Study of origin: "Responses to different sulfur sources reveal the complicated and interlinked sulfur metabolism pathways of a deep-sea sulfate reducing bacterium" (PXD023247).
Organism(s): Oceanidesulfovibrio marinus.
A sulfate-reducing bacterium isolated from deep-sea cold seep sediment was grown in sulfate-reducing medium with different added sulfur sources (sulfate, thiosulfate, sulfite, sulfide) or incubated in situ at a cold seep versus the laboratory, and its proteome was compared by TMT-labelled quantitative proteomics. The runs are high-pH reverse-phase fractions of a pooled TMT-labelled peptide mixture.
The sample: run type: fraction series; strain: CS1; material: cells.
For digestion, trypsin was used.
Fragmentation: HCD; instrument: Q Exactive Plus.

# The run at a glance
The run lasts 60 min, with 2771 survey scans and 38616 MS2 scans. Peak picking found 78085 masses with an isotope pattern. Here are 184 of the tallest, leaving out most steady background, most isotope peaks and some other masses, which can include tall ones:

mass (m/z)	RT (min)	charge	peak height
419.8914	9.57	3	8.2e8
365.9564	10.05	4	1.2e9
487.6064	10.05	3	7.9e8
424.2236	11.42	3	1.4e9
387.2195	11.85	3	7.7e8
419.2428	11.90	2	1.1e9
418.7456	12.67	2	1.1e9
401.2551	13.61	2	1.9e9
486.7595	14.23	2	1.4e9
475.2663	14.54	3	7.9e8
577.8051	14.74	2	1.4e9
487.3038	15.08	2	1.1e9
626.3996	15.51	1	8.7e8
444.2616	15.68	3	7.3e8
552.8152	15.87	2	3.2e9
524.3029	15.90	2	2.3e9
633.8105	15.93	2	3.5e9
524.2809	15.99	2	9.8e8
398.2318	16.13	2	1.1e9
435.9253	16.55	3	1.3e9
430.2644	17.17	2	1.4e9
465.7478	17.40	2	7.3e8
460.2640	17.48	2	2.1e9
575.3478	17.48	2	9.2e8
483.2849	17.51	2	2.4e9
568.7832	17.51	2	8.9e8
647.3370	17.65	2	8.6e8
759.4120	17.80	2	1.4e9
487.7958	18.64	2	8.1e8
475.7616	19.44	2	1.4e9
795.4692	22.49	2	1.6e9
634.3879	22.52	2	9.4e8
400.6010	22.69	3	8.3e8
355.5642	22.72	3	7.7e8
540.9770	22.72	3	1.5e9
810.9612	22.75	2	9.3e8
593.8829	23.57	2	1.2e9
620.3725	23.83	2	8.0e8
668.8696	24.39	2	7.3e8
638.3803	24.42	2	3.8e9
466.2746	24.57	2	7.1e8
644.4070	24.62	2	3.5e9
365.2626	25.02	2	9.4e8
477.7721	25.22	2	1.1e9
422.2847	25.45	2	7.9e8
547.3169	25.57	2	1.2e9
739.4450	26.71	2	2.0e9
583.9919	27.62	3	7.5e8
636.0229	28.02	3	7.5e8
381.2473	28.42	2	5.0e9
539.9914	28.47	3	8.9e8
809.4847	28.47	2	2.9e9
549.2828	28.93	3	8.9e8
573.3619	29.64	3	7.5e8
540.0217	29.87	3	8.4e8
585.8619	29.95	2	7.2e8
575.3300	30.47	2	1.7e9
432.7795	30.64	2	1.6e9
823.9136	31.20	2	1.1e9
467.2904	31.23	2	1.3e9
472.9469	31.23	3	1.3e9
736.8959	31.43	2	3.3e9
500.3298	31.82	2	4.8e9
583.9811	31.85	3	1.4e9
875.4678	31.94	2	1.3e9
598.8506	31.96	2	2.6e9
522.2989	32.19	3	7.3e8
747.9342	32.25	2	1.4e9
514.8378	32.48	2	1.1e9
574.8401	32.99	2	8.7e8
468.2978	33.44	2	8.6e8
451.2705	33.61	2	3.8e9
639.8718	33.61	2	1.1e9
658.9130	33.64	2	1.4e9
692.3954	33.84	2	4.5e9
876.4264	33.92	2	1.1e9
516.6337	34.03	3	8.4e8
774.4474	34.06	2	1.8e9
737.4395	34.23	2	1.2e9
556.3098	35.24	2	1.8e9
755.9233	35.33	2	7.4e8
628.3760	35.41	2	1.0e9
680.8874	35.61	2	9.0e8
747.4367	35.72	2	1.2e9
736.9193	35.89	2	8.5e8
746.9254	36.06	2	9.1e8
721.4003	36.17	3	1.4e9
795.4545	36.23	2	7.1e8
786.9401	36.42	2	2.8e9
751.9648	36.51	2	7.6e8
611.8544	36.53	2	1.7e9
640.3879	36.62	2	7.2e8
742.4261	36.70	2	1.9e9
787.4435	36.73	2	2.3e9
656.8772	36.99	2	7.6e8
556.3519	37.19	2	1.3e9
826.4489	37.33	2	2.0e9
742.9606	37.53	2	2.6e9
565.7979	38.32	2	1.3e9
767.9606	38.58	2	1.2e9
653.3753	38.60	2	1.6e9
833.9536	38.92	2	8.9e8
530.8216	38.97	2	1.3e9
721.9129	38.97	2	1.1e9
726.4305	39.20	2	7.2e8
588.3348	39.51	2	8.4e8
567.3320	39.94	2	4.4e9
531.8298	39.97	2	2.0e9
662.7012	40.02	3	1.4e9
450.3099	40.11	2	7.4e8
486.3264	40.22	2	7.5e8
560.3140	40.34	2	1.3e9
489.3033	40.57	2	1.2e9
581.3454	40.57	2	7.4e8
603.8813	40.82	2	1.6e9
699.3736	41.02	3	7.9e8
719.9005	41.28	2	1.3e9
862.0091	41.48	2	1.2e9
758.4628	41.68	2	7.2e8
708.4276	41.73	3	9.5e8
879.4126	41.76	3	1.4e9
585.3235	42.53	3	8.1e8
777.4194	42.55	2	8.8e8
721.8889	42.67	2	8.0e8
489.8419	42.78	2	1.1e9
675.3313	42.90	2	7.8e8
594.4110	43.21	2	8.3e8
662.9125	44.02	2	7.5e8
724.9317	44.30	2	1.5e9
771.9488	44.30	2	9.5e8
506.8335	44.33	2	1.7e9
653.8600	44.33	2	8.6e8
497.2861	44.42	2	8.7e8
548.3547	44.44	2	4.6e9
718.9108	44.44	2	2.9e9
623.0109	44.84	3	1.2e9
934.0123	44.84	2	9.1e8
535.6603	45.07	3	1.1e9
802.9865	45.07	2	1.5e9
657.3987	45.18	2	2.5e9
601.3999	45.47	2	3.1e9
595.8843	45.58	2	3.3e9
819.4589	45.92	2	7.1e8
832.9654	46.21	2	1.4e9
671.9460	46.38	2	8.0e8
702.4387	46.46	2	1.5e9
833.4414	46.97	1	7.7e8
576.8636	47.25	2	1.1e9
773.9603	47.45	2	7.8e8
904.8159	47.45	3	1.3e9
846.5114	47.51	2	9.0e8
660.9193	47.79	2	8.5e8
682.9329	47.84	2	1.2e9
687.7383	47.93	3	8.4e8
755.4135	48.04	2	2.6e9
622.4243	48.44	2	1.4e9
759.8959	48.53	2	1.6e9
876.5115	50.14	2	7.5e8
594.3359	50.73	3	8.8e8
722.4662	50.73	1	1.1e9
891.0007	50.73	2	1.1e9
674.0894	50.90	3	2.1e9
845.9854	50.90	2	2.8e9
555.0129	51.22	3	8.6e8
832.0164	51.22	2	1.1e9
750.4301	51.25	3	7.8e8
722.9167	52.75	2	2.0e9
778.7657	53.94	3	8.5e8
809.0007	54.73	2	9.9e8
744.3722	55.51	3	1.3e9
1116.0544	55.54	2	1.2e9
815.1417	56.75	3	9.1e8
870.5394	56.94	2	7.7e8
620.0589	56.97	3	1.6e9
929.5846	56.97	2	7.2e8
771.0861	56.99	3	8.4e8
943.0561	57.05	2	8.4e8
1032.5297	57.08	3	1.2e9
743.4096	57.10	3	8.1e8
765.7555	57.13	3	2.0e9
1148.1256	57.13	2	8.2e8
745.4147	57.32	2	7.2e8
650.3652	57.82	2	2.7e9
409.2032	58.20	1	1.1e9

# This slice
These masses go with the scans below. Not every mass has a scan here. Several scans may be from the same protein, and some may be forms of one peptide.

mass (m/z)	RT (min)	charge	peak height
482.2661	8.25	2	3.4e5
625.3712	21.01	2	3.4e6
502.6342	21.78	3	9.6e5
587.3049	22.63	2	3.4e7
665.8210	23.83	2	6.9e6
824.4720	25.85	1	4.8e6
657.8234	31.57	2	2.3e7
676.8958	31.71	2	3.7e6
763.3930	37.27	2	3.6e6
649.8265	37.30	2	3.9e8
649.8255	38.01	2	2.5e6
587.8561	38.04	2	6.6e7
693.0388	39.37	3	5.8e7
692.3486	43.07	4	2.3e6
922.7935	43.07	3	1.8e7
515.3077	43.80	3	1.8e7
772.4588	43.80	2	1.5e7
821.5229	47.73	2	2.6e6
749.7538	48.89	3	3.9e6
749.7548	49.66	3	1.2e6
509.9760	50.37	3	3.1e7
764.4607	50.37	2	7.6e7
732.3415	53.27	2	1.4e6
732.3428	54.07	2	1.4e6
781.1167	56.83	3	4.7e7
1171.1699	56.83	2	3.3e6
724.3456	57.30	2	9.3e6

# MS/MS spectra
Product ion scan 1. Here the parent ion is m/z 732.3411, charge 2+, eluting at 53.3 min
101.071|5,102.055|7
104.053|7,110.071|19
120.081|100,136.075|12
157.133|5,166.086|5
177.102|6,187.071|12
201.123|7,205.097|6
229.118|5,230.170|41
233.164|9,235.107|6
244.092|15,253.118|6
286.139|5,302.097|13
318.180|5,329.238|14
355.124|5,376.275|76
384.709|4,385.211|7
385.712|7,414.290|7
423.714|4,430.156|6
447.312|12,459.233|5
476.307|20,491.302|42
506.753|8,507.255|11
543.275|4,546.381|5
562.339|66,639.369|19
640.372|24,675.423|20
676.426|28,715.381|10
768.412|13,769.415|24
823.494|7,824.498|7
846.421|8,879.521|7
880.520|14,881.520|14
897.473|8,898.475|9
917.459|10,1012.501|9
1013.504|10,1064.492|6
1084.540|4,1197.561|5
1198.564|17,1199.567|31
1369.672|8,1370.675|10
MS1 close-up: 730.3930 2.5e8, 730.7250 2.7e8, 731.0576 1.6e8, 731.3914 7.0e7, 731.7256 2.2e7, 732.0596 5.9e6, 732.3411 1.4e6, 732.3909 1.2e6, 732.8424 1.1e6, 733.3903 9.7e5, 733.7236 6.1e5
Fragment ions: 166.086: y(1) +F, 253.118: y(2) +S, 414.290: b(2) +(+229.16)-LA, 715.381: b(5) +DEG, 846.421: b(6) +M, 917.459: b(7) +A, 1064.492: b(8) +M(+15.99), 235.107: y(2)-18, 102.055: imm. E, 104.053: imm. M, 120.081: imm. F, 230.170: cleaved tag
First choice: (+229.16)-LADEGMAM(+15.99)FSF
Match probability: 90%
Competing matches: none
Protein: Arylsulfatase (E8L03_07205, A0ABX6NNJ0)

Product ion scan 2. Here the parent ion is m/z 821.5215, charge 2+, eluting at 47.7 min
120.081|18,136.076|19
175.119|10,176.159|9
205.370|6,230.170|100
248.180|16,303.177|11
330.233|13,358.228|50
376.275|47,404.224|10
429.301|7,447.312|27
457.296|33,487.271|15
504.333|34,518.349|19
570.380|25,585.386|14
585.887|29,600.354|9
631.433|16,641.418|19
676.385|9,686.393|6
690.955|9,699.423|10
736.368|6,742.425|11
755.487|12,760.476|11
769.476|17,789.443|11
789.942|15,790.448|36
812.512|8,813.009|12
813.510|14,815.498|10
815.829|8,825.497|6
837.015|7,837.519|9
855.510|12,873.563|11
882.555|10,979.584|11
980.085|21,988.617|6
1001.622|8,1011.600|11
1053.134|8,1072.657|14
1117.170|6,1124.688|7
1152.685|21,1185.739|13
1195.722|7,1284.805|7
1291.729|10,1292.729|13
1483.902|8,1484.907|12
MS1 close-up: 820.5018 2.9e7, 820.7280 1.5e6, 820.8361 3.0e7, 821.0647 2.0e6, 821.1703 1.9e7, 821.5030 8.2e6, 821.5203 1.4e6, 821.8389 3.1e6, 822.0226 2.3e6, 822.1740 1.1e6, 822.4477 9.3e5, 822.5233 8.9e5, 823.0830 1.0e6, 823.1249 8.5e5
Fragment ions: 376.275: y(1) +K(+229.16), 447.312: y(2) +A, 518.349: y(3) +A, 631.433: y(4) +L, 760.476: y(5) +E, 873.563: y(6) +L, 1001.622: y(7) +Q, 1072.657: y(8) +A, 1185.739: y(9) +L, 1284.805: y(10) +V, 358.228: b(1) +(+229.16)-Q, 457.296: b(2) +V, 570.380: b(3) +L, 641.418: b(4) +A, 769.476: b(5) +Q, 882.555: b(6) +L, 1011.600: b(7) +E, 1124.688: b(8) +L, 1195.722: b(9) +A, 330.233: a(1), 429.301: a(2), 812.512: precursor-18^2, 813.009: precursor-17^2, 230.170: cleaved tag, 813.510: precursor-17^2 M+1
First choice: (+229.16)-QVLAQLELAAK(+229.16)
Match probability: 99%
Competing matches: none
Protein: Adenosylhomocysteinase (ahcY, A0A6P1ZNC1)

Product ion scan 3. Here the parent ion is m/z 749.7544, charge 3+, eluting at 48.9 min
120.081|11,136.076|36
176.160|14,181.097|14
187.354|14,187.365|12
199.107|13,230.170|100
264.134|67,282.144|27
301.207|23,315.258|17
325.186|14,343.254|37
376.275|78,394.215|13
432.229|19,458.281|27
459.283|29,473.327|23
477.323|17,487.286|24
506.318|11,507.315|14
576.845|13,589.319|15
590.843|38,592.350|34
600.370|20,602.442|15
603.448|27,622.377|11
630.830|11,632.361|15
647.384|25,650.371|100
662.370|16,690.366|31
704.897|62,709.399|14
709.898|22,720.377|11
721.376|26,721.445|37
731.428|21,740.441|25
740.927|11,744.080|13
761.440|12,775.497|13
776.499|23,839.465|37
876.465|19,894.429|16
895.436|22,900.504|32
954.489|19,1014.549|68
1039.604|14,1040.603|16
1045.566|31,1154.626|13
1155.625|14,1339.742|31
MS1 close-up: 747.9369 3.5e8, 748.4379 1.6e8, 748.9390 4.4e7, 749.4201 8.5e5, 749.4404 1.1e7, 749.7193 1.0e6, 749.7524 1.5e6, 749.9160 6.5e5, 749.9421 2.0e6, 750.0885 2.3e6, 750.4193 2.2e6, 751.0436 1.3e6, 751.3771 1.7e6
Fragment ions: 376.275: y(1) +K(+229.16), 507.315: y(2) +M, 839.465: y(5) +ANF, 954.489: y(6) +N(+0.98), 432.229: b(2) +(+229.16)-SD, 590.843: b(6)^2, 647.384: b(7)^2 +I, 704.897: b(8)^2 +N(+0.98), 721.376: y(10)-17^2, 744.080: precursor-17^3, 120.081: imm. F, 230.170: cleaved tag
First choice: (+229.16)-SDK(+229.16)PFFIN(+0.98)ANFMK(+229.16)
Match probability: 99%
Competing matches: none
Protein: Arylsulfatase (E8L03_07205, A0ABX6NNJ0)

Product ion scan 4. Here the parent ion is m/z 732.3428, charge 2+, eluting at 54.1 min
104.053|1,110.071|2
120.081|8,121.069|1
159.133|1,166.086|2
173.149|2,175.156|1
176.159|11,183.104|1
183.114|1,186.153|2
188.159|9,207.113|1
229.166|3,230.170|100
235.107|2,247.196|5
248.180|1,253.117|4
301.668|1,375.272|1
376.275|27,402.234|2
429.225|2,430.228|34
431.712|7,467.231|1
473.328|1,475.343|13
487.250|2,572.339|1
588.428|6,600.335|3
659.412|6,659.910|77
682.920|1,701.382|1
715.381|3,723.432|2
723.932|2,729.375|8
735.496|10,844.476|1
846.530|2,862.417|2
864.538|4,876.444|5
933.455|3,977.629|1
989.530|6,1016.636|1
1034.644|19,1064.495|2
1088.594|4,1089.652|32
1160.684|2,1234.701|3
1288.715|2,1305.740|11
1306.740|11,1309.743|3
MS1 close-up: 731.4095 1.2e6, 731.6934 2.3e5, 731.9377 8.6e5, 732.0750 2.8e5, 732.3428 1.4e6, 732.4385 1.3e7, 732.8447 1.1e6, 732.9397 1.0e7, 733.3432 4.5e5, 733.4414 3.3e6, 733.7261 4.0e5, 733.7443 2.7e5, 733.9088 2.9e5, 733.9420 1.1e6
The same precursor as scan 1. A modification may sit on another residue here, which would move the fragments between the two sites. Recurring here: that scan's b(5), b(8), y(1) and y(2).
Fragment ions: 166.086: y(1) +F, 253.117: y(2) +S, 715.381: b(5), 862.417: b(6) +M(+15.99), 933.455: b(7) +A, 1064.495: b(8) +M, 235.107: y(2)-18, 104.053: imm. M, 120.081: imm. F, 230.170: cleaved tag
First choice: (+229.16)-LADEGM(+15.99)AMFSF
Match probability: 90%
Competing matches: none
Protein: Arylsulfatase (E8L03_07205, A0ABX6NNJ0)

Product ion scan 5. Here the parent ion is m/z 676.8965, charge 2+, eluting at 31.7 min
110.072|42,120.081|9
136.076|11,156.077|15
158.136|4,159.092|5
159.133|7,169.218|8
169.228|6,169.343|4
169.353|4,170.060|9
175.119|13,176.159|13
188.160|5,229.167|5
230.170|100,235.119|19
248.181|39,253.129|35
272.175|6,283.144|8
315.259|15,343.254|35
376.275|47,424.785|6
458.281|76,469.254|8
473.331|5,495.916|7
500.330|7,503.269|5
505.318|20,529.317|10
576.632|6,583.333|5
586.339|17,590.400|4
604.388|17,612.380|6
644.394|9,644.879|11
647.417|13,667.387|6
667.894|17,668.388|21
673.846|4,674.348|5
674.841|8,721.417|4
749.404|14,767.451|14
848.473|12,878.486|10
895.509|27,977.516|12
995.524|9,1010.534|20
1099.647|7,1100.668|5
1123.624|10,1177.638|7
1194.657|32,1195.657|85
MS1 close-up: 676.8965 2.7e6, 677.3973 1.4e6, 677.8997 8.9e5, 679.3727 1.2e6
Fragment ions: 376.275: y(1) +K(+229.16), 505.318: y(2) +E, 604.388: y(3) +V, 767.451: y(4) +Y, 895.509: y(5) +Q, 1010.534: y(6) +D, 343.254: b(1) +(+229.16)-L, 458.281: b(2) +D, 586.339: b(3) +Q, 749.404: b(4) +Y, 848.473: b(5) +V, 977.516: b(6) +E, 878.486: y(5)-17, 315.259: a(1), 667.894: precursor-18^2, 668.388: precursor-17^2, 136.076: imm. Y, 230.170: cleaved tag
First choice: (+229.16)-LDQYVEK(+229.16)
Match probability: 99%
Competing matches: none
Protein: Arylsulfatase (E8L03_07205, A0ABX6NNJ0)

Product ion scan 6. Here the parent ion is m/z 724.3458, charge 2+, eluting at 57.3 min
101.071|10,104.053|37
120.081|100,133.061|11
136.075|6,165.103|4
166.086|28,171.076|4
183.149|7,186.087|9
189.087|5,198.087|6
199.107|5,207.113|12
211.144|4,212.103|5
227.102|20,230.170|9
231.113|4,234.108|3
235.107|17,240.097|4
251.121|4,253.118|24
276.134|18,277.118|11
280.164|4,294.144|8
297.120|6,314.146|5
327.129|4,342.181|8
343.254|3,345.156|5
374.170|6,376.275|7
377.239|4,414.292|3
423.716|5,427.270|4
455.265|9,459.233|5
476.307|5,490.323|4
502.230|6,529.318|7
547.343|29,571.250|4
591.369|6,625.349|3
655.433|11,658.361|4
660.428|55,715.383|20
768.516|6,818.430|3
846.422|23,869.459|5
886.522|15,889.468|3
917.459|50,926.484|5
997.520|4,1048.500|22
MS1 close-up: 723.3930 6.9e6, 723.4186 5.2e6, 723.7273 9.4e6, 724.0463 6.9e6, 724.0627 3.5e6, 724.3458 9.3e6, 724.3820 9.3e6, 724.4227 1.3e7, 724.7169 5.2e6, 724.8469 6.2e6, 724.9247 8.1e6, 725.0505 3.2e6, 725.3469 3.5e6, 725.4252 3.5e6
Compared with scan 1, the neutral mass is about 15.99 Da lighter. Recurring here: scan 1's b(2), b(5), b(6), b(7), y(1) and y(2). Moved by the same mass: that scan's b(8) to 1048.500.
Fragment ions: 166.086: y(1) +F, 253.118: y(2) +S, 343.254: b(1) +(+229.16)-L, 414.292: b(2) +A, 529.318: b(3) +D, 658.361: b(4) +E, 715.383: b(5) +G, 846.422: b(6) +M, 917.459: b(7) +A, 1048.500: b(8) +M, 235.107: y(2)-18, 818.430: a(6), 889.468: a(7), 104.053: imm. M, 120.081: imm. F, 230.170: cleaved tag
First choice: (+229.16)-LADEGMAMFSF
Match probability: 99%
Competing matches: none
Protein: Arylsulfatase (E8L03_07205, A0ABX6NNJ0)

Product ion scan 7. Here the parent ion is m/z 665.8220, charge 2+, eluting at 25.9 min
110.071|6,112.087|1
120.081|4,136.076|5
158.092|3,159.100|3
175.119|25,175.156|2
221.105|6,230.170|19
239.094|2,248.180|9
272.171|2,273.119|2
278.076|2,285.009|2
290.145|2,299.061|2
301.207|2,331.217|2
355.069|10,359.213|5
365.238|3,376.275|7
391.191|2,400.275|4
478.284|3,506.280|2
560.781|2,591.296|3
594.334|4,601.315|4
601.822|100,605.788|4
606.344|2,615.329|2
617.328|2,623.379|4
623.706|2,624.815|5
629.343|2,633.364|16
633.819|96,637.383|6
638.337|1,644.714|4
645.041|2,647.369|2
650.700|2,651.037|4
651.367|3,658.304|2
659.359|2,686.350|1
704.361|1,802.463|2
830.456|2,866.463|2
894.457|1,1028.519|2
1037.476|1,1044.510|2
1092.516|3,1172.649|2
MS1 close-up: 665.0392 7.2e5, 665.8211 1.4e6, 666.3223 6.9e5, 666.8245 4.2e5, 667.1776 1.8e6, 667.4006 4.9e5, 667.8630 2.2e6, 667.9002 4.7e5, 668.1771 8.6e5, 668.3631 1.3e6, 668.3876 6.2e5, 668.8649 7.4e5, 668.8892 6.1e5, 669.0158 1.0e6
Fragment ions: 175.119: y(1) +R, 290.145: y(2) +D, 359.213: b(1) +(+229.16)-E, 506.280: b(2) +F, 894.457: b(5) +QM(+15.99)I, 158.092: y(1)-17, 273.119: y(2)-17, 830.456: b(5)-64, 1092.516: b(7)-64, 331.217: a(1), 478.284: a(2), 606.344: a(3), 866.463: a(5), 633.819: precursor-64^2, 112.087: imm. R-17, 120.081: imm. F, 230.170: cleaved tag
First choice: (+229.16)-EFQM(+15.99)IM(+15.99)DR
Match probability: 90%
Competing matches: none
Protein: Adenosylhomocysteinase (ahcY, A0A6P1ZNC1)

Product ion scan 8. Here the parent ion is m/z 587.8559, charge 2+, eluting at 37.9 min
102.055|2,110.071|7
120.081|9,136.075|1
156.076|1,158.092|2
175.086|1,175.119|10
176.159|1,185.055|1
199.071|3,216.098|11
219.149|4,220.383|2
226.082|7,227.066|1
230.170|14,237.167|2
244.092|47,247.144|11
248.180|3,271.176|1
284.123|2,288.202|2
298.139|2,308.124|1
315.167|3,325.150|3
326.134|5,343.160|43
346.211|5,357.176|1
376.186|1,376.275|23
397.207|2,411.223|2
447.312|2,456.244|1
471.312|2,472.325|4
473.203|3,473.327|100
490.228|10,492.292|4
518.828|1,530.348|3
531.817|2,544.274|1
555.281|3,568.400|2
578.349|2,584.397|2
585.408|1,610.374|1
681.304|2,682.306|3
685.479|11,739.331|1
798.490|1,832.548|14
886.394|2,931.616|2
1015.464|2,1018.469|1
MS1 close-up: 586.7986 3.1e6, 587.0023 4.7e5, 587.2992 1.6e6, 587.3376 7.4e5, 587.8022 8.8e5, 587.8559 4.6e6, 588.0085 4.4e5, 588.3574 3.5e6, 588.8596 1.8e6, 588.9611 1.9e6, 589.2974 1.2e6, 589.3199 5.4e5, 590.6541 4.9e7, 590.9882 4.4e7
Fragment ions: 376.275: y(1) +K(+229.16), 473.327: y(2) +P, 685.479: y(4) +VL, 832.548: y(5) +F, 931.616: y(6) +V, 244.092: b(2) +NE, 343.160: b(3) +V, 490.228: b(4) +F, 568.400: y(3)-18, 226.082: b(2)-18, 227.066: b(2)-17, 325.150: b(3)-18, 326.134: b(3)-17, 473.203: b(4)-17, 216.098: a(2), 315.167: a(3), 219.149: internal VF-28, 247.144: internal VF, 346.211: internal VFV, 376.186: internal EVF, 102.055: imm. E, 120.081: imm. F, 230.170: cleaved tag
First choice: NEVFVLPK(+229.16)
Match probability: 98%
Competing matches: none
Protein: Adenosylhomocysteinase (ahcY, A0A6P1ZNC1)

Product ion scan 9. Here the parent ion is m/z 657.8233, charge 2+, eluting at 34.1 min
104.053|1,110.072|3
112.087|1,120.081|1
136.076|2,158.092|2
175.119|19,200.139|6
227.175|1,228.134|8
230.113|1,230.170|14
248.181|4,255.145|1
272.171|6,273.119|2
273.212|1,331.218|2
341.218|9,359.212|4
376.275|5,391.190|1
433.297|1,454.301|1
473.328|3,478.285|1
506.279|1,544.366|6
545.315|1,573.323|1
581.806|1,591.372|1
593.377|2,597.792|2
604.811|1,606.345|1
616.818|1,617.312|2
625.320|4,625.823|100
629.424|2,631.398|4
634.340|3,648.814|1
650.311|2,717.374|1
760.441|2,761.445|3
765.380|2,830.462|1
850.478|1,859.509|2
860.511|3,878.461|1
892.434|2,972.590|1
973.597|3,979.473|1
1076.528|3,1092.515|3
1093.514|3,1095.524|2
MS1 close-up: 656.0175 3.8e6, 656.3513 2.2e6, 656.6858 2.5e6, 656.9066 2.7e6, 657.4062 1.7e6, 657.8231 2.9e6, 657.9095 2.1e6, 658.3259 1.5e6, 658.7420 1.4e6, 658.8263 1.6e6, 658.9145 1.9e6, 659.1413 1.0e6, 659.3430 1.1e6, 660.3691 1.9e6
Compared with scan 7, the neutral mass is about 16.00 Da lighter. Recurring here: scan 7's b(1), b(2) and y(1). Moved by the same mass: scan 7's b(5) to 878.461.
Fragment ions: 175.119: y(1) +R, 359.212: b(1) +(+229.16)-E, 506.279: b(2) +F, 634.340: b(3) +Q, 765.380: b(4) +M, 878.461: b(5) +I, 158.092: y(1)-17, 273.119: y(2)-17, 892.434: y(7)-64, 617.312: b(3)-17, 1076.528: b(7)-64, 331.218: a(1), 478.285: a(2), 606.345: a(3), 625.823: precursor-64^2, 648.814: precursor-18^2, 104.053: imm. M, 112.087: imm. R-17, 120.081: imm. F, 230.170: cleaved tag
First choice: (+229.16)-EFQMIM(+15.99)DR
Match probability: 95%
Competing matches: none
Protein: Adenosylhomocysteinase (ahcY, A0A6P1ZNC1)

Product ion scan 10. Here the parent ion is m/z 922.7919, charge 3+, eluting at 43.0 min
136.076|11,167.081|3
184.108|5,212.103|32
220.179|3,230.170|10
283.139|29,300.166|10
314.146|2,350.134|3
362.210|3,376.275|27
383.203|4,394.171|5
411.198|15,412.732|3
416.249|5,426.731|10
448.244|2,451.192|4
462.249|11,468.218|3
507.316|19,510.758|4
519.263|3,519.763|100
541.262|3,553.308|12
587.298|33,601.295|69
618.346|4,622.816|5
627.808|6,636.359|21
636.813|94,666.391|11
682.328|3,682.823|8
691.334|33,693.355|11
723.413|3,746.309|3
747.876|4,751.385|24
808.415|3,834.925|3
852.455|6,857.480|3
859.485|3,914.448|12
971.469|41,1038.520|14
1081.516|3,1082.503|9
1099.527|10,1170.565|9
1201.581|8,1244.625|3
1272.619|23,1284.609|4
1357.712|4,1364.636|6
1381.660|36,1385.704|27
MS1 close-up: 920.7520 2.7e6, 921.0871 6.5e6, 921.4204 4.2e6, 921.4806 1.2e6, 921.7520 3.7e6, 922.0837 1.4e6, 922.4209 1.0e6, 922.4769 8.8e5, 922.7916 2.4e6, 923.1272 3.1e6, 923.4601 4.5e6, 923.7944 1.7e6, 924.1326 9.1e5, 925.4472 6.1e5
Fragment ions: 376.275: y(1) +K(+229.16), 507.316: y(2) +M, 636.359: y(3) +E, 751.385: y(4) +D, 914.448: y(5) +Y, 971.469: y(6) +G, 1099.527: y(7) +Q, 1170.565: y(8) +A, 1284.609: y(9) +N, 1381.660: y(10) +P, 691.334: y(10)^2, 747.876: y(11)^2 +L, 416.249: b(1) +(+229.16)-W, 553.308: b(2) +H, 666.391: b(3) +L, 723.413: b(4) +G, 362.210: b(4)^2, 852.455: b(5) +E, 426.731: b(5)^2, 462.249: b(6)^2 +A, 1038.520: b(7) +D, 519.763: b(7)^2, 1201.581: b(8) +Y, 601.295: b(8)^2, 1272.619: b(9) +A, 636.813: b(9)^2, 1385.704: b(10) +L, 693.355: b(10)^2, 618.346: y(3)-18, 1081.516: y(7)-18, 1082.503: y(7)-17, 541.262: y(7)-18^2, 1364.636: y(10)-17, 682.328: y(10)-18^2, 682.823: y(10)-17^2, 510.758: b(7)-18^2, 627.808: b(9)-18^2, 1244.625: a(9), 1357.712: a(10), 184.108: internal PN-28, 212.103: internal PN, 283.139: internal PNA, 314.146: internal NAQ, 350.134: internal ADY, 411.198: internal PNAQ, 468.218: internal PNAQG, 136.076: imm. Y, 230.170: cleaved tag
First choice: (+229.16)-WHLGEADYALPNAQGYDEMK(+229.16)
Match probability: 99%
Competing matches: none
Protein: Arylsulfatase (E8L03_07205, A0ABX6NNJ0)

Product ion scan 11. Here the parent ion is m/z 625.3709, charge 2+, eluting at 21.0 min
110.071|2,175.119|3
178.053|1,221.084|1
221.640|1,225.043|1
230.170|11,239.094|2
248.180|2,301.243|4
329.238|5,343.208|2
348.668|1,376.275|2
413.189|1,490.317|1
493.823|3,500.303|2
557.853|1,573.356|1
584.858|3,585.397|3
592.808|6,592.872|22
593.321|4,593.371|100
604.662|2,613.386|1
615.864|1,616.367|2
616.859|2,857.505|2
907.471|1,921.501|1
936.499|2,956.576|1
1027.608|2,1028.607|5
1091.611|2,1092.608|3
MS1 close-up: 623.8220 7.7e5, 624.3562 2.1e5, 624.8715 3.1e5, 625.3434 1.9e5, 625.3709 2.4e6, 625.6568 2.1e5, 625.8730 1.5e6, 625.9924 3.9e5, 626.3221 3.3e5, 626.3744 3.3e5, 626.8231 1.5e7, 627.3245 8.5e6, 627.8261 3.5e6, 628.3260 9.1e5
Fragment ions: 376.275: y(1) +K(+229.16), 490.317: y(2) +N, 921.501: y(6), 329.238: b(1) +(+229.16)-V, 500.303: b(3) +GN, 613.386: b(4) +I, 573.356: y(3)-64, 857.505: y(6)-64, 301.243: a(1), 593.371: precursor-64^2, 616.367: precursor-18^2, 616.859: precursor-17^2, 230.170: cleaved tag
First choice: (+229.16)-VGNIM(+15.99)NK(+229.16)
Match probability: 90%
Competing matches: none
Protein: Arylsulfatase (E8L03_07205, A0ABX6NNJ0)

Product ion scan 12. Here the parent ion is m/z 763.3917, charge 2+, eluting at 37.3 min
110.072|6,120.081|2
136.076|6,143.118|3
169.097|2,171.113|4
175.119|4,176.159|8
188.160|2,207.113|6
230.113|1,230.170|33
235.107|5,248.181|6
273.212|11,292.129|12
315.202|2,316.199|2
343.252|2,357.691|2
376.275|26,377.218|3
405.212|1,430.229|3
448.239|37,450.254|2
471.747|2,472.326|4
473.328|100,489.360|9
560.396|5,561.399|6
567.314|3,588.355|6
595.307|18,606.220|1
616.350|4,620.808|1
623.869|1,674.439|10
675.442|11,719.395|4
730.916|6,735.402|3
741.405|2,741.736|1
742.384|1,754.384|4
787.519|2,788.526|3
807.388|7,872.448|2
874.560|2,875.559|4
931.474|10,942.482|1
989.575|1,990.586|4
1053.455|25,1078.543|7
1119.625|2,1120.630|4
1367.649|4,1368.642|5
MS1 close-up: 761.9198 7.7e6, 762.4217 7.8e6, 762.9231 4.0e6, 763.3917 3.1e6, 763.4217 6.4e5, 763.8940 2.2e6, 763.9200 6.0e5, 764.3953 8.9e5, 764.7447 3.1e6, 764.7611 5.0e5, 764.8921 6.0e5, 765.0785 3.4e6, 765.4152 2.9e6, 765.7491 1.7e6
Fragment ions: 376.275: y(1) +K(+229.16), 473.328: y(2) +P, 588.355: y(3) +D, 719.395: y(4) +M, 931.474: y(6) +PD, 1078.543: y(7) +F, 448.239: b(1) +(+229.16)-W(+31.99), 595.307: b(2) +F, 807.388: b(4) +PD, 1053.455: b(6) +MD, 567.314: a(2), 754.384: precursor-18^2, 120.081: imm. F, 230.170: cleaved tag
First choice: (+229.16)-W(+31.99)FPDMDPK(+229.16)
Match probability: 90%
Competing matches: none
Protein: Arylsulfatase (E8L03_07205, A0ABX6NNJ0)

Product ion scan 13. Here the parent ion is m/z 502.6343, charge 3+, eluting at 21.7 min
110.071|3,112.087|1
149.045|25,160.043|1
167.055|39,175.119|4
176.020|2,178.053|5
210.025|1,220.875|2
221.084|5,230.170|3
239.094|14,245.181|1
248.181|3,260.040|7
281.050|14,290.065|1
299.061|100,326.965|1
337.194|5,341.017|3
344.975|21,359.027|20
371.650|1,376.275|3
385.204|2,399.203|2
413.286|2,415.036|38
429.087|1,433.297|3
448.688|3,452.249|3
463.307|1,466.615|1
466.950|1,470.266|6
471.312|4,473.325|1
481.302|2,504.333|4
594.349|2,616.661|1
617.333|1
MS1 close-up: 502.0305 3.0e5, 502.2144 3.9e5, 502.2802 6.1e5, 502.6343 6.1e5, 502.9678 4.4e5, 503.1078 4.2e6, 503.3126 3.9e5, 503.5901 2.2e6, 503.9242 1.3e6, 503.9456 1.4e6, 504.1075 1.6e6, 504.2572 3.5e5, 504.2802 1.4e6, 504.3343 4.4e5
Fragment ions: 376.275: y(1) +K(+229.16), 433.297: y(2) +G, 504.333: y(3) +A, 337.194: b(4)^2, 452.249: b(6)^2 +VM, 112.087: imm. R-17, 230.170: cleaved tag
First choice: (+229.16)-RATDVMVAGK(+229.16)
Match probability: 90%
Competing matches: none
Protein: Adenosylhomocysteinase (ahcY, A0A6P1ZNC1)

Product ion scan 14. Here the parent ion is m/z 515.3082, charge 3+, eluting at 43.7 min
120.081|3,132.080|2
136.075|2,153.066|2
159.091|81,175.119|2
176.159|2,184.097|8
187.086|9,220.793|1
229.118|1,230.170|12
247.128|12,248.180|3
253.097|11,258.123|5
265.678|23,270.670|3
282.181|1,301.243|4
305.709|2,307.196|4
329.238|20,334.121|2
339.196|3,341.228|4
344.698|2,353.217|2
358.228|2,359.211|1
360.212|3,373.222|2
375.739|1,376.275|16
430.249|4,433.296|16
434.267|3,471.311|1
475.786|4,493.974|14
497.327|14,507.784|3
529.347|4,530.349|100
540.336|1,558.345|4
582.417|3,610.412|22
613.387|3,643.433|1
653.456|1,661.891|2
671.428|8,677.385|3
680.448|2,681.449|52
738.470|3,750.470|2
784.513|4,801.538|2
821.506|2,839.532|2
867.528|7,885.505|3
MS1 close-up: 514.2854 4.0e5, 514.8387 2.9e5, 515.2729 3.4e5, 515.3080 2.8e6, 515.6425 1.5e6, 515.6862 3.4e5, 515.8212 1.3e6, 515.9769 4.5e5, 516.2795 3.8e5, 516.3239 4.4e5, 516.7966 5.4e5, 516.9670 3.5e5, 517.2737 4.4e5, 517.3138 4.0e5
Fragment ions: 376.275: y(1) +K(+229.16), 433.296: y(2) +G, 530.349: y(3) +P, 265.678: y(3)^2, 677.385: y(4) +M(+15.99), 339.196: y(4)^2, 329.238: b(1) +(+229.16)-V, 497.327: b(3) +PA, 610.412: b(4) +I, 681.449: b(5) +A, 867.528: b(6) +W, 613.387: y(4)-64, 307.196: y(4)-64^2, 301.243: a(1), 582.417: a(4), 653.456: a(5), 839.532: a(6), 493.974: precursor-64^3, 258.123: internal AW, 282.181: internal PAI, 334.121: internal WM(+15.99), 353.217: internal PAIA, 159.091: imm. W, 230.170: cleaved tag
First choice: (+229.16)-VPAIAWM(+15.99)PGK(+229.16)
Match probability: 99%
Competing matches: none
Protein: Arylsulfatase (E8L03_07205, A0ABX6NNJ0)

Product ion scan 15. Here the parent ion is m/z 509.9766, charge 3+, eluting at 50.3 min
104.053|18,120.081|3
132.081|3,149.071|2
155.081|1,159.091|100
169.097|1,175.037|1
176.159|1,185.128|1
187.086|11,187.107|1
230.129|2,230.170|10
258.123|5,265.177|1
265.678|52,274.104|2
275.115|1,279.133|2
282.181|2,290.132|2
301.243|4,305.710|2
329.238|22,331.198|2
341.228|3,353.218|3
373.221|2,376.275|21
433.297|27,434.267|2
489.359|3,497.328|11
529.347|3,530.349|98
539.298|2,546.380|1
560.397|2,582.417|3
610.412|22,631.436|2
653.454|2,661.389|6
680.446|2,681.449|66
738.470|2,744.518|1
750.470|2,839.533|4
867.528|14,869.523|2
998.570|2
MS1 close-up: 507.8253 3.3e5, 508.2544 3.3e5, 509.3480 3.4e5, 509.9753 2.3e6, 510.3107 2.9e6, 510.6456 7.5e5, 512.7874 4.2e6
Against scan 14, this peptide measures about 15.99 Da lighter. Shared peaks include that scan's b(3), b(4), b(5), b(6), y(1), y(2), y(3) and y(3)^2. Moved by the same mass, divided by the ion's charge: scan 14's y(4) to 661.389, y(4)^2 to 331.198.
Fragment ions: 376.275: y(1) +K(+229.16), 433.297: y(2) +G, 530.349: y(3) +P, 265.678: y(3)^2, 661.389: y(4) +M, 331.198: y(4)^2, 329.238: b(1) +(+229.16)-V, 497.328: b(3) +PA, 610.412: b(4) +I, 681.449: b(5) +A, 867.528: b(6) +W, 998.570: b(7) +M, 301.243: a(1), 582.417: a(4), 653.454: a(5), 839.533: a(6), 155.081: internal PG, 169.097: internal PA, 185.128: internal AI, 230.129: internal AW-28, 258.123: internal AW, 282.181: internal PAI, 353.218: internal PAIA, 539.298: internal PAIAW, 104.053: imm. M, 159.091: imm. W, 230.170: cleaved tag
First choice: (+229.16)-VPAIAWMPGK(+229.16)
Match probability: 99%
Competing matches: none
Protein: Arylsulfatase (E8L03_07205, A0ABX6NNJ0)

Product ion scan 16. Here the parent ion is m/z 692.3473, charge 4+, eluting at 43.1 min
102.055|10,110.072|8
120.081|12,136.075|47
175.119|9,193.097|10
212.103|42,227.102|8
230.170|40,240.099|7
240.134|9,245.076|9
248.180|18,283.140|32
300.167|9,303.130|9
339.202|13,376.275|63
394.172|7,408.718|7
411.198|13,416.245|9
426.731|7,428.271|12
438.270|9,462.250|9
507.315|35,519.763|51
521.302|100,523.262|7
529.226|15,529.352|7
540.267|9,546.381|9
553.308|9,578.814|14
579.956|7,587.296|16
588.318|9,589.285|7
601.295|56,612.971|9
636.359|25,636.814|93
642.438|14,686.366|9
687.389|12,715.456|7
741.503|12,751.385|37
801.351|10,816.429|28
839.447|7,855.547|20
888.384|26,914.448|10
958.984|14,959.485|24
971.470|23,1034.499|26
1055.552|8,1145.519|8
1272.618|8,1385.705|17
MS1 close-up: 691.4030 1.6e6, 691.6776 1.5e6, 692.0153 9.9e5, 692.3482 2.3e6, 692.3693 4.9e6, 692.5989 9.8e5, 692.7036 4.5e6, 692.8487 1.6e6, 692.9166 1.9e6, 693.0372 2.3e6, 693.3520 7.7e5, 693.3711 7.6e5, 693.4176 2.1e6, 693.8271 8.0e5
The same neutral mass as scan 10, in a different charge state and at about the same time. Recurring here: scan 10's b(9)^2, b(10), y(1), y(2), y(3), y(4), y(5) and y(6).
Fragment ions: 376.275: y(1) +K(+229.16), 507.315: y(2) +M, 636.359: y(3) +E, 751.385: y(4) +D, 914.448: y(5) +Y, 971.470: y(6) +G, 416.245: b(1) +(+229.16)-W, 553.308: b(2) +H, 426.731: b(5)^2 +LGE, 462.250: b(6)^2 +A, 519.763: b(7)^2 +D, 601.295: b(8)^2 +Y, 1272.618: b(9) +A, 636.814: b(9)^2, 1385.705: b(10) +L, 212.103: internal PN, 245.076: internal DE, 283.140: internal PNA, 411.198: internal PNAQ, 102.055: imm. E, 110.072: imm. H, 136.075: imm. Y, 230.170: cleaved tag
First choice: (+229.16)-WHLGEADYALPNAQGYDEMK(+229.16)
Match probability: 99%
Competing matches: none
Protein: Arylsulfatase (E8L03_07205, A0ABX6NNJ0)

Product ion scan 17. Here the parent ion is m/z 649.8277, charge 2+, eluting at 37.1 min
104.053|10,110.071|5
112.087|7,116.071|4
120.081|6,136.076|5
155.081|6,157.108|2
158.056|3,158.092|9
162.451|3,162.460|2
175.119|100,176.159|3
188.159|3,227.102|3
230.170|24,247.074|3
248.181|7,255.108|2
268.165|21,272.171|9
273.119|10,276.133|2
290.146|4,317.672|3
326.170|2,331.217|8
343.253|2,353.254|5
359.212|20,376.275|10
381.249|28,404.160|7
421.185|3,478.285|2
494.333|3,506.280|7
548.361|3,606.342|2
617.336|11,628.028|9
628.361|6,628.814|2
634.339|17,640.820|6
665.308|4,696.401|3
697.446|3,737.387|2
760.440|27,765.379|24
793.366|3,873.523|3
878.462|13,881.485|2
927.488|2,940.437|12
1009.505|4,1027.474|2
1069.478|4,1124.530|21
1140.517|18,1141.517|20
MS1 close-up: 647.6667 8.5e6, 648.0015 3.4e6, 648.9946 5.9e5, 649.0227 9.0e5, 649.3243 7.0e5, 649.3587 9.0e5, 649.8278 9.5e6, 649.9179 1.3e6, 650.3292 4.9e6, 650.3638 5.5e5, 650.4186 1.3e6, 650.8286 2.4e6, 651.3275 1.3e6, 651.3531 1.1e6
Compared with scan 9, this peptide measures about 15.99 Da lighter. Shared peaks include that scan's b(1), b(2), b(3), b(4), b(5) and y(1).
Fragment ions: 175.119: y(1) +R, 290.146: y(2) +D, 421.185: y(3) +M, 665.308: y(5) +MI, 793.366: y(6) +Q, 940.437: y(7) +F, 359.212: b(1) +(+229.16)-E, 506.280: b(2) +F, 634.339: b(3) +Q, 765.379: b(4) +M, 878.462: b(5) +I, 1009.505: b(6) +M, 1124.530: b(7) +D, 157.108: y(1)-18, 158.092: y(1)-17, 273.119: y(2)-17, 404.160: y(3)-17, 331.217: a(1), 478.285: a(2), 606.342: a(3), 737.387: a(4), 640.820: precursor-18^2, 247.074: internal MD, 276.133: internal FQ, 104.053: imm. M, 112.087: imm. R-17, 120.081: imm. F, 230.170: cleaved tag
First choice: (+229.16)-EFQMIMDR
Match probability: 99%
Competing matches: none
Protein: Adenosylhomocysteinase (ahcY, A0A6P1ZNC1)

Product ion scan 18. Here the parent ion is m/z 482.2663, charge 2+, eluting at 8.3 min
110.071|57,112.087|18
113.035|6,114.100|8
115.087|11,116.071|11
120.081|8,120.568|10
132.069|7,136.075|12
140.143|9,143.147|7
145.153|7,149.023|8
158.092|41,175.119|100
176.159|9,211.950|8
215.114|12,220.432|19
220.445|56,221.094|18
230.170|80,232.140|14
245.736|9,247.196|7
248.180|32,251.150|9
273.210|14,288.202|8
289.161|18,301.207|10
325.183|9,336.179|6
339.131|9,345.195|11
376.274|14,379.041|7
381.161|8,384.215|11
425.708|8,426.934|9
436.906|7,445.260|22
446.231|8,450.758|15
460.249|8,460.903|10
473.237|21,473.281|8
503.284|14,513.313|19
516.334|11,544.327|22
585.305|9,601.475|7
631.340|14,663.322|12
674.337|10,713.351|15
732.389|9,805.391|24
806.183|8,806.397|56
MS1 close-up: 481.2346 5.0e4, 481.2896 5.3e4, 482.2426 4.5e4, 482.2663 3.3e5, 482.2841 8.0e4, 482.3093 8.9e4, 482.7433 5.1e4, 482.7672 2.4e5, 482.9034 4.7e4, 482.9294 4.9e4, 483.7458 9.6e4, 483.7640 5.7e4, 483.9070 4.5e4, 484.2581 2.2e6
Fragment ions: 175.119: y(1) +R, 232.140: y(2) +G, 663.322: y(6), 301.207: b(1) +(+229.16)-A, 503.284: b(3) +AM, 631.340: b(4) +Q, 732.389: b(5) +T, 158.092: y(1)-17, 215.114: y(2)-17, 273.210: a(1), 112.087: imm. R-17, 230.170: cleaved tag
First choice: (+229.16)-AAMQTGR
Match probability: 90%
Competing matches: none
Protein: Arylsulfatase (E8L03_07205, A0ABX6NNJ0)

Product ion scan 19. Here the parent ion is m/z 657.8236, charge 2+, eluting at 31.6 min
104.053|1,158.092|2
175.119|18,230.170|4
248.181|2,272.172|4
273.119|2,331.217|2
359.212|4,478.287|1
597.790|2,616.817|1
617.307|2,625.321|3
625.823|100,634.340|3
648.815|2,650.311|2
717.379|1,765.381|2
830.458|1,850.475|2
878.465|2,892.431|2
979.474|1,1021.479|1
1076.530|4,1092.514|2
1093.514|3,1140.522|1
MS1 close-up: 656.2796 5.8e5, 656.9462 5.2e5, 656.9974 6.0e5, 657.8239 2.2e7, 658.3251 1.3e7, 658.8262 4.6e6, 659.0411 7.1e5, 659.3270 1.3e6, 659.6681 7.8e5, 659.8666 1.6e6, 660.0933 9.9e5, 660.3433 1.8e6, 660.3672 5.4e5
Same precursor as scan 9, but 3 min earlier. Shared peaks include that scan's b(1), b(3), b(4), b(5) and y(1).
Fragment ions: 175.119: y(1) +R, 359.212: b(1) +(+229.16)-E, 634.340: b(3) +FQ, 765.381: b(4) +M, 878.465: b(5) +I, 1140.522: b(7) +M(+15.99)D, 158.092: y(1)-17, 273.119: y(2)-17, 892.431: y(7)-64, 617.307: b(3)-17, 1076.530: b(7)-64, 331.217: a(1), 478.287: a(2), 850.475: a(5), 625.823: precursor-64^2, 648.815: precursor-18^2, 104.053: imm. M, 230.170: cleaved tag
First choice: (+229.16)-EFQMIM(+15.99)DR
Match probability: 98%
Competing matches: none
Protein: Adenosylhomocysteinase (ahcY, A0A6P1ZNC1)

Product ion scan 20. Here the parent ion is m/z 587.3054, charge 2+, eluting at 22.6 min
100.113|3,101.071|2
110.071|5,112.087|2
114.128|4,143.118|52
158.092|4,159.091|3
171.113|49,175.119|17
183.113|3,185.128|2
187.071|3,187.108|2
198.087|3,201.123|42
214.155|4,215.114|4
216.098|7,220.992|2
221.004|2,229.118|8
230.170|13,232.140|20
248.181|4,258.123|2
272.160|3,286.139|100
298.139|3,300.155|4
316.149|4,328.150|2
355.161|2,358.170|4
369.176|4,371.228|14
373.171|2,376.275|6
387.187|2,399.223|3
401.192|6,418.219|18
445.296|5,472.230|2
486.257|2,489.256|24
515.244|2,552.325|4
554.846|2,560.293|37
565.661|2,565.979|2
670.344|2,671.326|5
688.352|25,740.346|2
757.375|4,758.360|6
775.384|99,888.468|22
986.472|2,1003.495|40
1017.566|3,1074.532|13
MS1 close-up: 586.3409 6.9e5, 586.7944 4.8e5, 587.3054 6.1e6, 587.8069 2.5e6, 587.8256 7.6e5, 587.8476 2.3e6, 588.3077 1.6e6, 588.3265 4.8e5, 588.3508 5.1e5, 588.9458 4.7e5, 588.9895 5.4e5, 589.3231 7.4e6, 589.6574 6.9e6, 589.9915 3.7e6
Fragment ions: 175.119: y(1) +R, 232.140: y(2) +G, 418.219: y(3) +W, 489.256: y(4) +A, 560.293: y(5) +A, 688.352: y(6) +Q, 775.384: y(7) +S, 888.468: y(8) +I, 1003.495: y(9) +D, 1074.532: y(10) +A, 171.113: b(2) +VA, 286.139: b(3) +D, 399.223: b(4) +I, 486.257: b(5) +S, 158.092: y(1)-17, 215.114: y(2)-17, 401.192: y(3)-17, 472.230: y(4)-17, 671.326: y(6)-17, 757.375: y(7)-18, 758.360: y(7)-17, 986.472: y(9)-17, 143.118: a(2), 371.228: a(4), 183.113: internal IS-18, 187.071: internal AD, 198.087: internal SQ-18, 201.123: internal IS, 216.098: internal SQ, 229.118: internal DI, 258.123: internal AW, 298.139: internal DIS-18, 300.155: internal ADI, 316.149: internal DIS, 358.170: internal SQAA, 387.187: internal ADIS, 101.071: imm. Q, 112.087: imm. R-17, 159.091: imm. W
First choice: VADISQAAWGR
Match probability: 99%
Competing matches: none
Protein: Adenosylhomocysteinase (ahcY, A0A6P1ZNC1)

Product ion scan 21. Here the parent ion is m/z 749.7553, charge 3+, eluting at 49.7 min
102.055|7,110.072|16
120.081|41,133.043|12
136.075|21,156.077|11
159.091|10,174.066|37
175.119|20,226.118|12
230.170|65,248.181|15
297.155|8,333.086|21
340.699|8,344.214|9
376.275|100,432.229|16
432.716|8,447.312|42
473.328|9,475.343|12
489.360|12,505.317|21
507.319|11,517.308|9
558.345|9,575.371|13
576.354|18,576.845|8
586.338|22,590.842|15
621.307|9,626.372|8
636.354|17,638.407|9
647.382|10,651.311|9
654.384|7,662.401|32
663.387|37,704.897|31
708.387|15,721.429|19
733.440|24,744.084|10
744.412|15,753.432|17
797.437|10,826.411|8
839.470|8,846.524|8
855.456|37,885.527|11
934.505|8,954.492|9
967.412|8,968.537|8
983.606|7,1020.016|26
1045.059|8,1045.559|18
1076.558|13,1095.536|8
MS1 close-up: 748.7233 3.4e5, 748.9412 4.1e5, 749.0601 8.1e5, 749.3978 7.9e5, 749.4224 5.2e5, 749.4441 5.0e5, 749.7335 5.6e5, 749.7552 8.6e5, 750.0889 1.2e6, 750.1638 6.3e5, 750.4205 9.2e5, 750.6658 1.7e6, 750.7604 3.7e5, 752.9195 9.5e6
Same precursor as scan 3. Recurring here: scan 3's b(2), b(6)^2, b(7)^2, b(8)^2, y(1), y(2), y(5) and y(6).
Fragment ions: 376.275: y(1) +K(+229.16), 507.319: y(2) +M, 654.384: y(3) +F, 839.470: y(5) +AN, 954.492: y(6) +N(+0.98), 432.229: b(2) +(+229.16)-SD, 517.308: b(5)^2 +K(+229.16)PF, 590.842: b(6)^2 +F, 647.382: b(7)^2 +I, 704.897: b(8)^2 +N(+0.98), 797.437: b(10)^2 +AN, 744.084: precursor-17^3, 120.081: imm. F, 230.170: cleaved tag, 744.412: precursor-17^3 M+1
First choice: (+229.16)-SDK(+229.16)PFFIN(+0.98)ANFMK(+229.16)
Match probability: 98%
Competing matches: none
Protein: Arylsulfatase (E8L03_07205, A0ABX6NNJ0)

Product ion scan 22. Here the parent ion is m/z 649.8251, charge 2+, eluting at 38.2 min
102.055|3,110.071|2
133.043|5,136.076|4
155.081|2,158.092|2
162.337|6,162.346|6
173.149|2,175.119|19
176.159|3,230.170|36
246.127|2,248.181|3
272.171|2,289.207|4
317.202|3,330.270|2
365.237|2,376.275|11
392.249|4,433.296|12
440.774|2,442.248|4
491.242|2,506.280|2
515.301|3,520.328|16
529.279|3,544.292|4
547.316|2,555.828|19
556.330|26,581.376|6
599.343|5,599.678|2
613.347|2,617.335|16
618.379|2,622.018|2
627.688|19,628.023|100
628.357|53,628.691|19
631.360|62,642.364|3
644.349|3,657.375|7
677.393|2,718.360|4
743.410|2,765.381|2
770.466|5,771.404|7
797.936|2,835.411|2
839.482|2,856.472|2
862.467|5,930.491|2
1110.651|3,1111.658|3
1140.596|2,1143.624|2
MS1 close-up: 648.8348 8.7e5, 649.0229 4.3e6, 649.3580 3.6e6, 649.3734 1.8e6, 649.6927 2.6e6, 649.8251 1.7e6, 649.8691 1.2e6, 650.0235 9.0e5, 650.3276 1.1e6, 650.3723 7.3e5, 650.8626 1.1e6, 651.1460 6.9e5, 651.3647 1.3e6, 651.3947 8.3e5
The same precursor as scan 17. The peaks in common include that scan's b(2), b(4) and y(1).
Fragment ions: 175.119: y(1) +R, 506.280: b(2) +(+229.16)-EF, 765.381: b(4) +QM, 158.092: y(1)-17, 102.055: imm. E, 230.170: cleaved tag
First choice: (+229.16)-EFQMIMDR
Match probability: 90%
Competing matches: none
Protein: Adenosylhomocysteinase (ahcY, A0A6P1ZNC1)

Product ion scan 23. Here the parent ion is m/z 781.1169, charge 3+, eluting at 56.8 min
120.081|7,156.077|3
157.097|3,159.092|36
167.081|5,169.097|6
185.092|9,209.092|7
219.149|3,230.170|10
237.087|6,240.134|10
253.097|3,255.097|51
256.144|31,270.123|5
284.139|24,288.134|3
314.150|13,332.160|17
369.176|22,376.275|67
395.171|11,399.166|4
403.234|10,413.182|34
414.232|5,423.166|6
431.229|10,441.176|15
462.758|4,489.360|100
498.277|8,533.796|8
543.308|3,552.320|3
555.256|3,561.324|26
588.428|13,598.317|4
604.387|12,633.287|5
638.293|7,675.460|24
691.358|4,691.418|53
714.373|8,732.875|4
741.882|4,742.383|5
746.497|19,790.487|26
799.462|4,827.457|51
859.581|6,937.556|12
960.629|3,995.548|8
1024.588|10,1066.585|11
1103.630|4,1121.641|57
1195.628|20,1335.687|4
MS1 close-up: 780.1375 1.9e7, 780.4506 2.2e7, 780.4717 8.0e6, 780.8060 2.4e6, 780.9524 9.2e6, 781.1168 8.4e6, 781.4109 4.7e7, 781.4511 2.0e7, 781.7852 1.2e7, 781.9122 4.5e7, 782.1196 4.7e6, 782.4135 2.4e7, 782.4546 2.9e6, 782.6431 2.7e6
Fragment ions: 376.275: y(1) +K(+229.16), 489.360: y(2) +L, 588.428: y(3) +V, 675.460: y(4) +S, 746.497: y(5) +A, 859.581: y(6) +L, 960.629: y(7) +T, 543.308: b(3) +(+229.16)-QGQ, 714.373: b(6) +GGG, 827.457: b(7) +L, 995.548: b(9) +PA, 1066.585: b(10) +A, 1195.628: b(11) +E, 799.462: a(7), 240.134: internal PAA, 369.176: internal PAAE, 555.256: internal PAAEW, 159.092: imm. W, 230.170: cleaved tag
First choice: (+229.16)-QGQGGGLPAAEWTLASVLK(+229.16)
Match probability: 99%
Competing matches: none
Protein: Arylsulfatase (E8L03_07205, A0ABX6NNJ0)

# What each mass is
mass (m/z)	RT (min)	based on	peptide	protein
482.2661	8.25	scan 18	(+229.16)-AAMQTGR	Arylsulfatase (A0ABX6NNJ0)
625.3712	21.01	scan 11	(+229.16)-VGNIM(+15.99)NK(+229.16)	Arylsulfatase (A0ABX6NNJ0)
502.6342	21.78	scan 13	(+229.16)-RATDVMVAGK(+229.16)	ahcY
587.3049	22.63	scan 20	VADISQAAWGR	ahcY
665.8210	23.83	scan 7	(+229.16)-EFQM(+15.99)IM(+15.99)DR	ahcY
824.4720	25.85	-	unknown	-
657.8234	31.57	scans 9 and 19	(+229.16)-EFQMIM(+15.99)DR	ahcY
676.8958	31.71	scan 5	(+229.16)-LDQYVEK(+229.16)	Arylsulfatase (A0ABX6NNJ0)
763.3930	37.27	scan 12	(+229.16)-W(+31.99)FPDMDPK(+229.16)	Arylsulfatase (A0ABX6NNJ0)
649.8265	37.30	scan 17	(+229.16)-EFQMIMDR	ahcY
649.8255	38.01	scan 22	(+229.16)-EFQMIMDR	ahcY
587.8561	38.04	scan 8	NEVFVLPK(+229.16)	ahcY
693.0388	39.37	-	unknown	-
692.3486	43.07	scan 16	(+229.16)-WHLGEADYALPNAQGYDEMK(+229.16)	Arylsulfatase (A0ABX6NNJ0)
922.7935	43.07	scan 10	(+229.16)-WHLGEADYALPNAQGYDEMK(+229.16)	Arylsulfatase (A0ABX6NNJ0)
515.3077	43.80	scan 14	(+229.16)-VPAIAWM(+15.99)PGK(+229.16)	Arylsulfatase (A0ABX6NNJ0)
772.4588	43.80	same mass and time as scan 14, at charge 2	(+229.16)-VPAIAWM(+15.99)PGK(+229.16)	Arylsulfatase (A0ABX6NNJ0)
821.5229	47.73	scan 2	(+229.16)-QVLAQLELAAK(+229.16)	ahcY
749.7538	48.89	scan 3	(+229.16)-SDK(+229.16)PFFIN(+0.98)ANFMK(+229.16)	Arylsulfatase (A0ABX6NNJ0)
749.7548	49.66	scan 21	(+229.16)-SDK(+229.16)PFFIN(+0.98)ANFMK(+229.16)	Arylsulfatase (A0ABX6NNJ0)
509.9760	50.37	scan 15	(+229.16)-VPAIAWMPGK(+229.16)	Arylsulfatase (A0ABX6NNJ0)
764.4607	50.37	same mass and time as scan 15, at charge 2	(+229.16)-VPAIAWMPGK(+229.16)	Arylsulfatase (A0ABX6NNJ0)
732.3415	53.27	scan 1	(+229.16)-LADEGMAM(+15.99)FSF	Arylsulfatase (A0ABX6NNJ0)
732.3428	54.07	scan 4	(+229.16)-LADEGM(+15.99)AMFSF	Arylsulfatase (A0ABX6NNJ0)
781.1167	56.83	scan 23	(+229.16)-QGQGGGLPAAEWTLASVLK(+229.16)	Arylsulfatase (A0ABX6NNJ0)
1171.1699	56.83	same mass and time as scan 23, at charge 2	(+229.16)-QGQGGGLPAAEWTLASVLK(+229.16)	Arylsulfatase (A0ABX6NNJ0)
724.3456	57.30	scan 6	(+229.16)-LADEGMAMFSF	Arylsulfatase (A0ABX6NNJ0)

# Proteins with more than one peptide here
- Scans 1, 3, 4, 5, 6, 10, 11, 12, 14, 15, 16, 18, 21 and 23: 9 peptides of Arylsulfatase (E8L03_07205, A0ABX6NNJ0). These scans cover residues 62-72, 83-89, 102-120, 132-151, 168-175, 220-226, 238-250, 282-288 and 335-344 of its 544 residues.
- Scans 2, 7, 8, 9, 13, 17, 19, 20 and 22: 5 peptides of Adenosylhomocysteinase (ahcY, A0A6P1ZNC1). These scans cover residues 17-27, 170-177, 251-260, 412-422 and 426-433 of its 477 residues.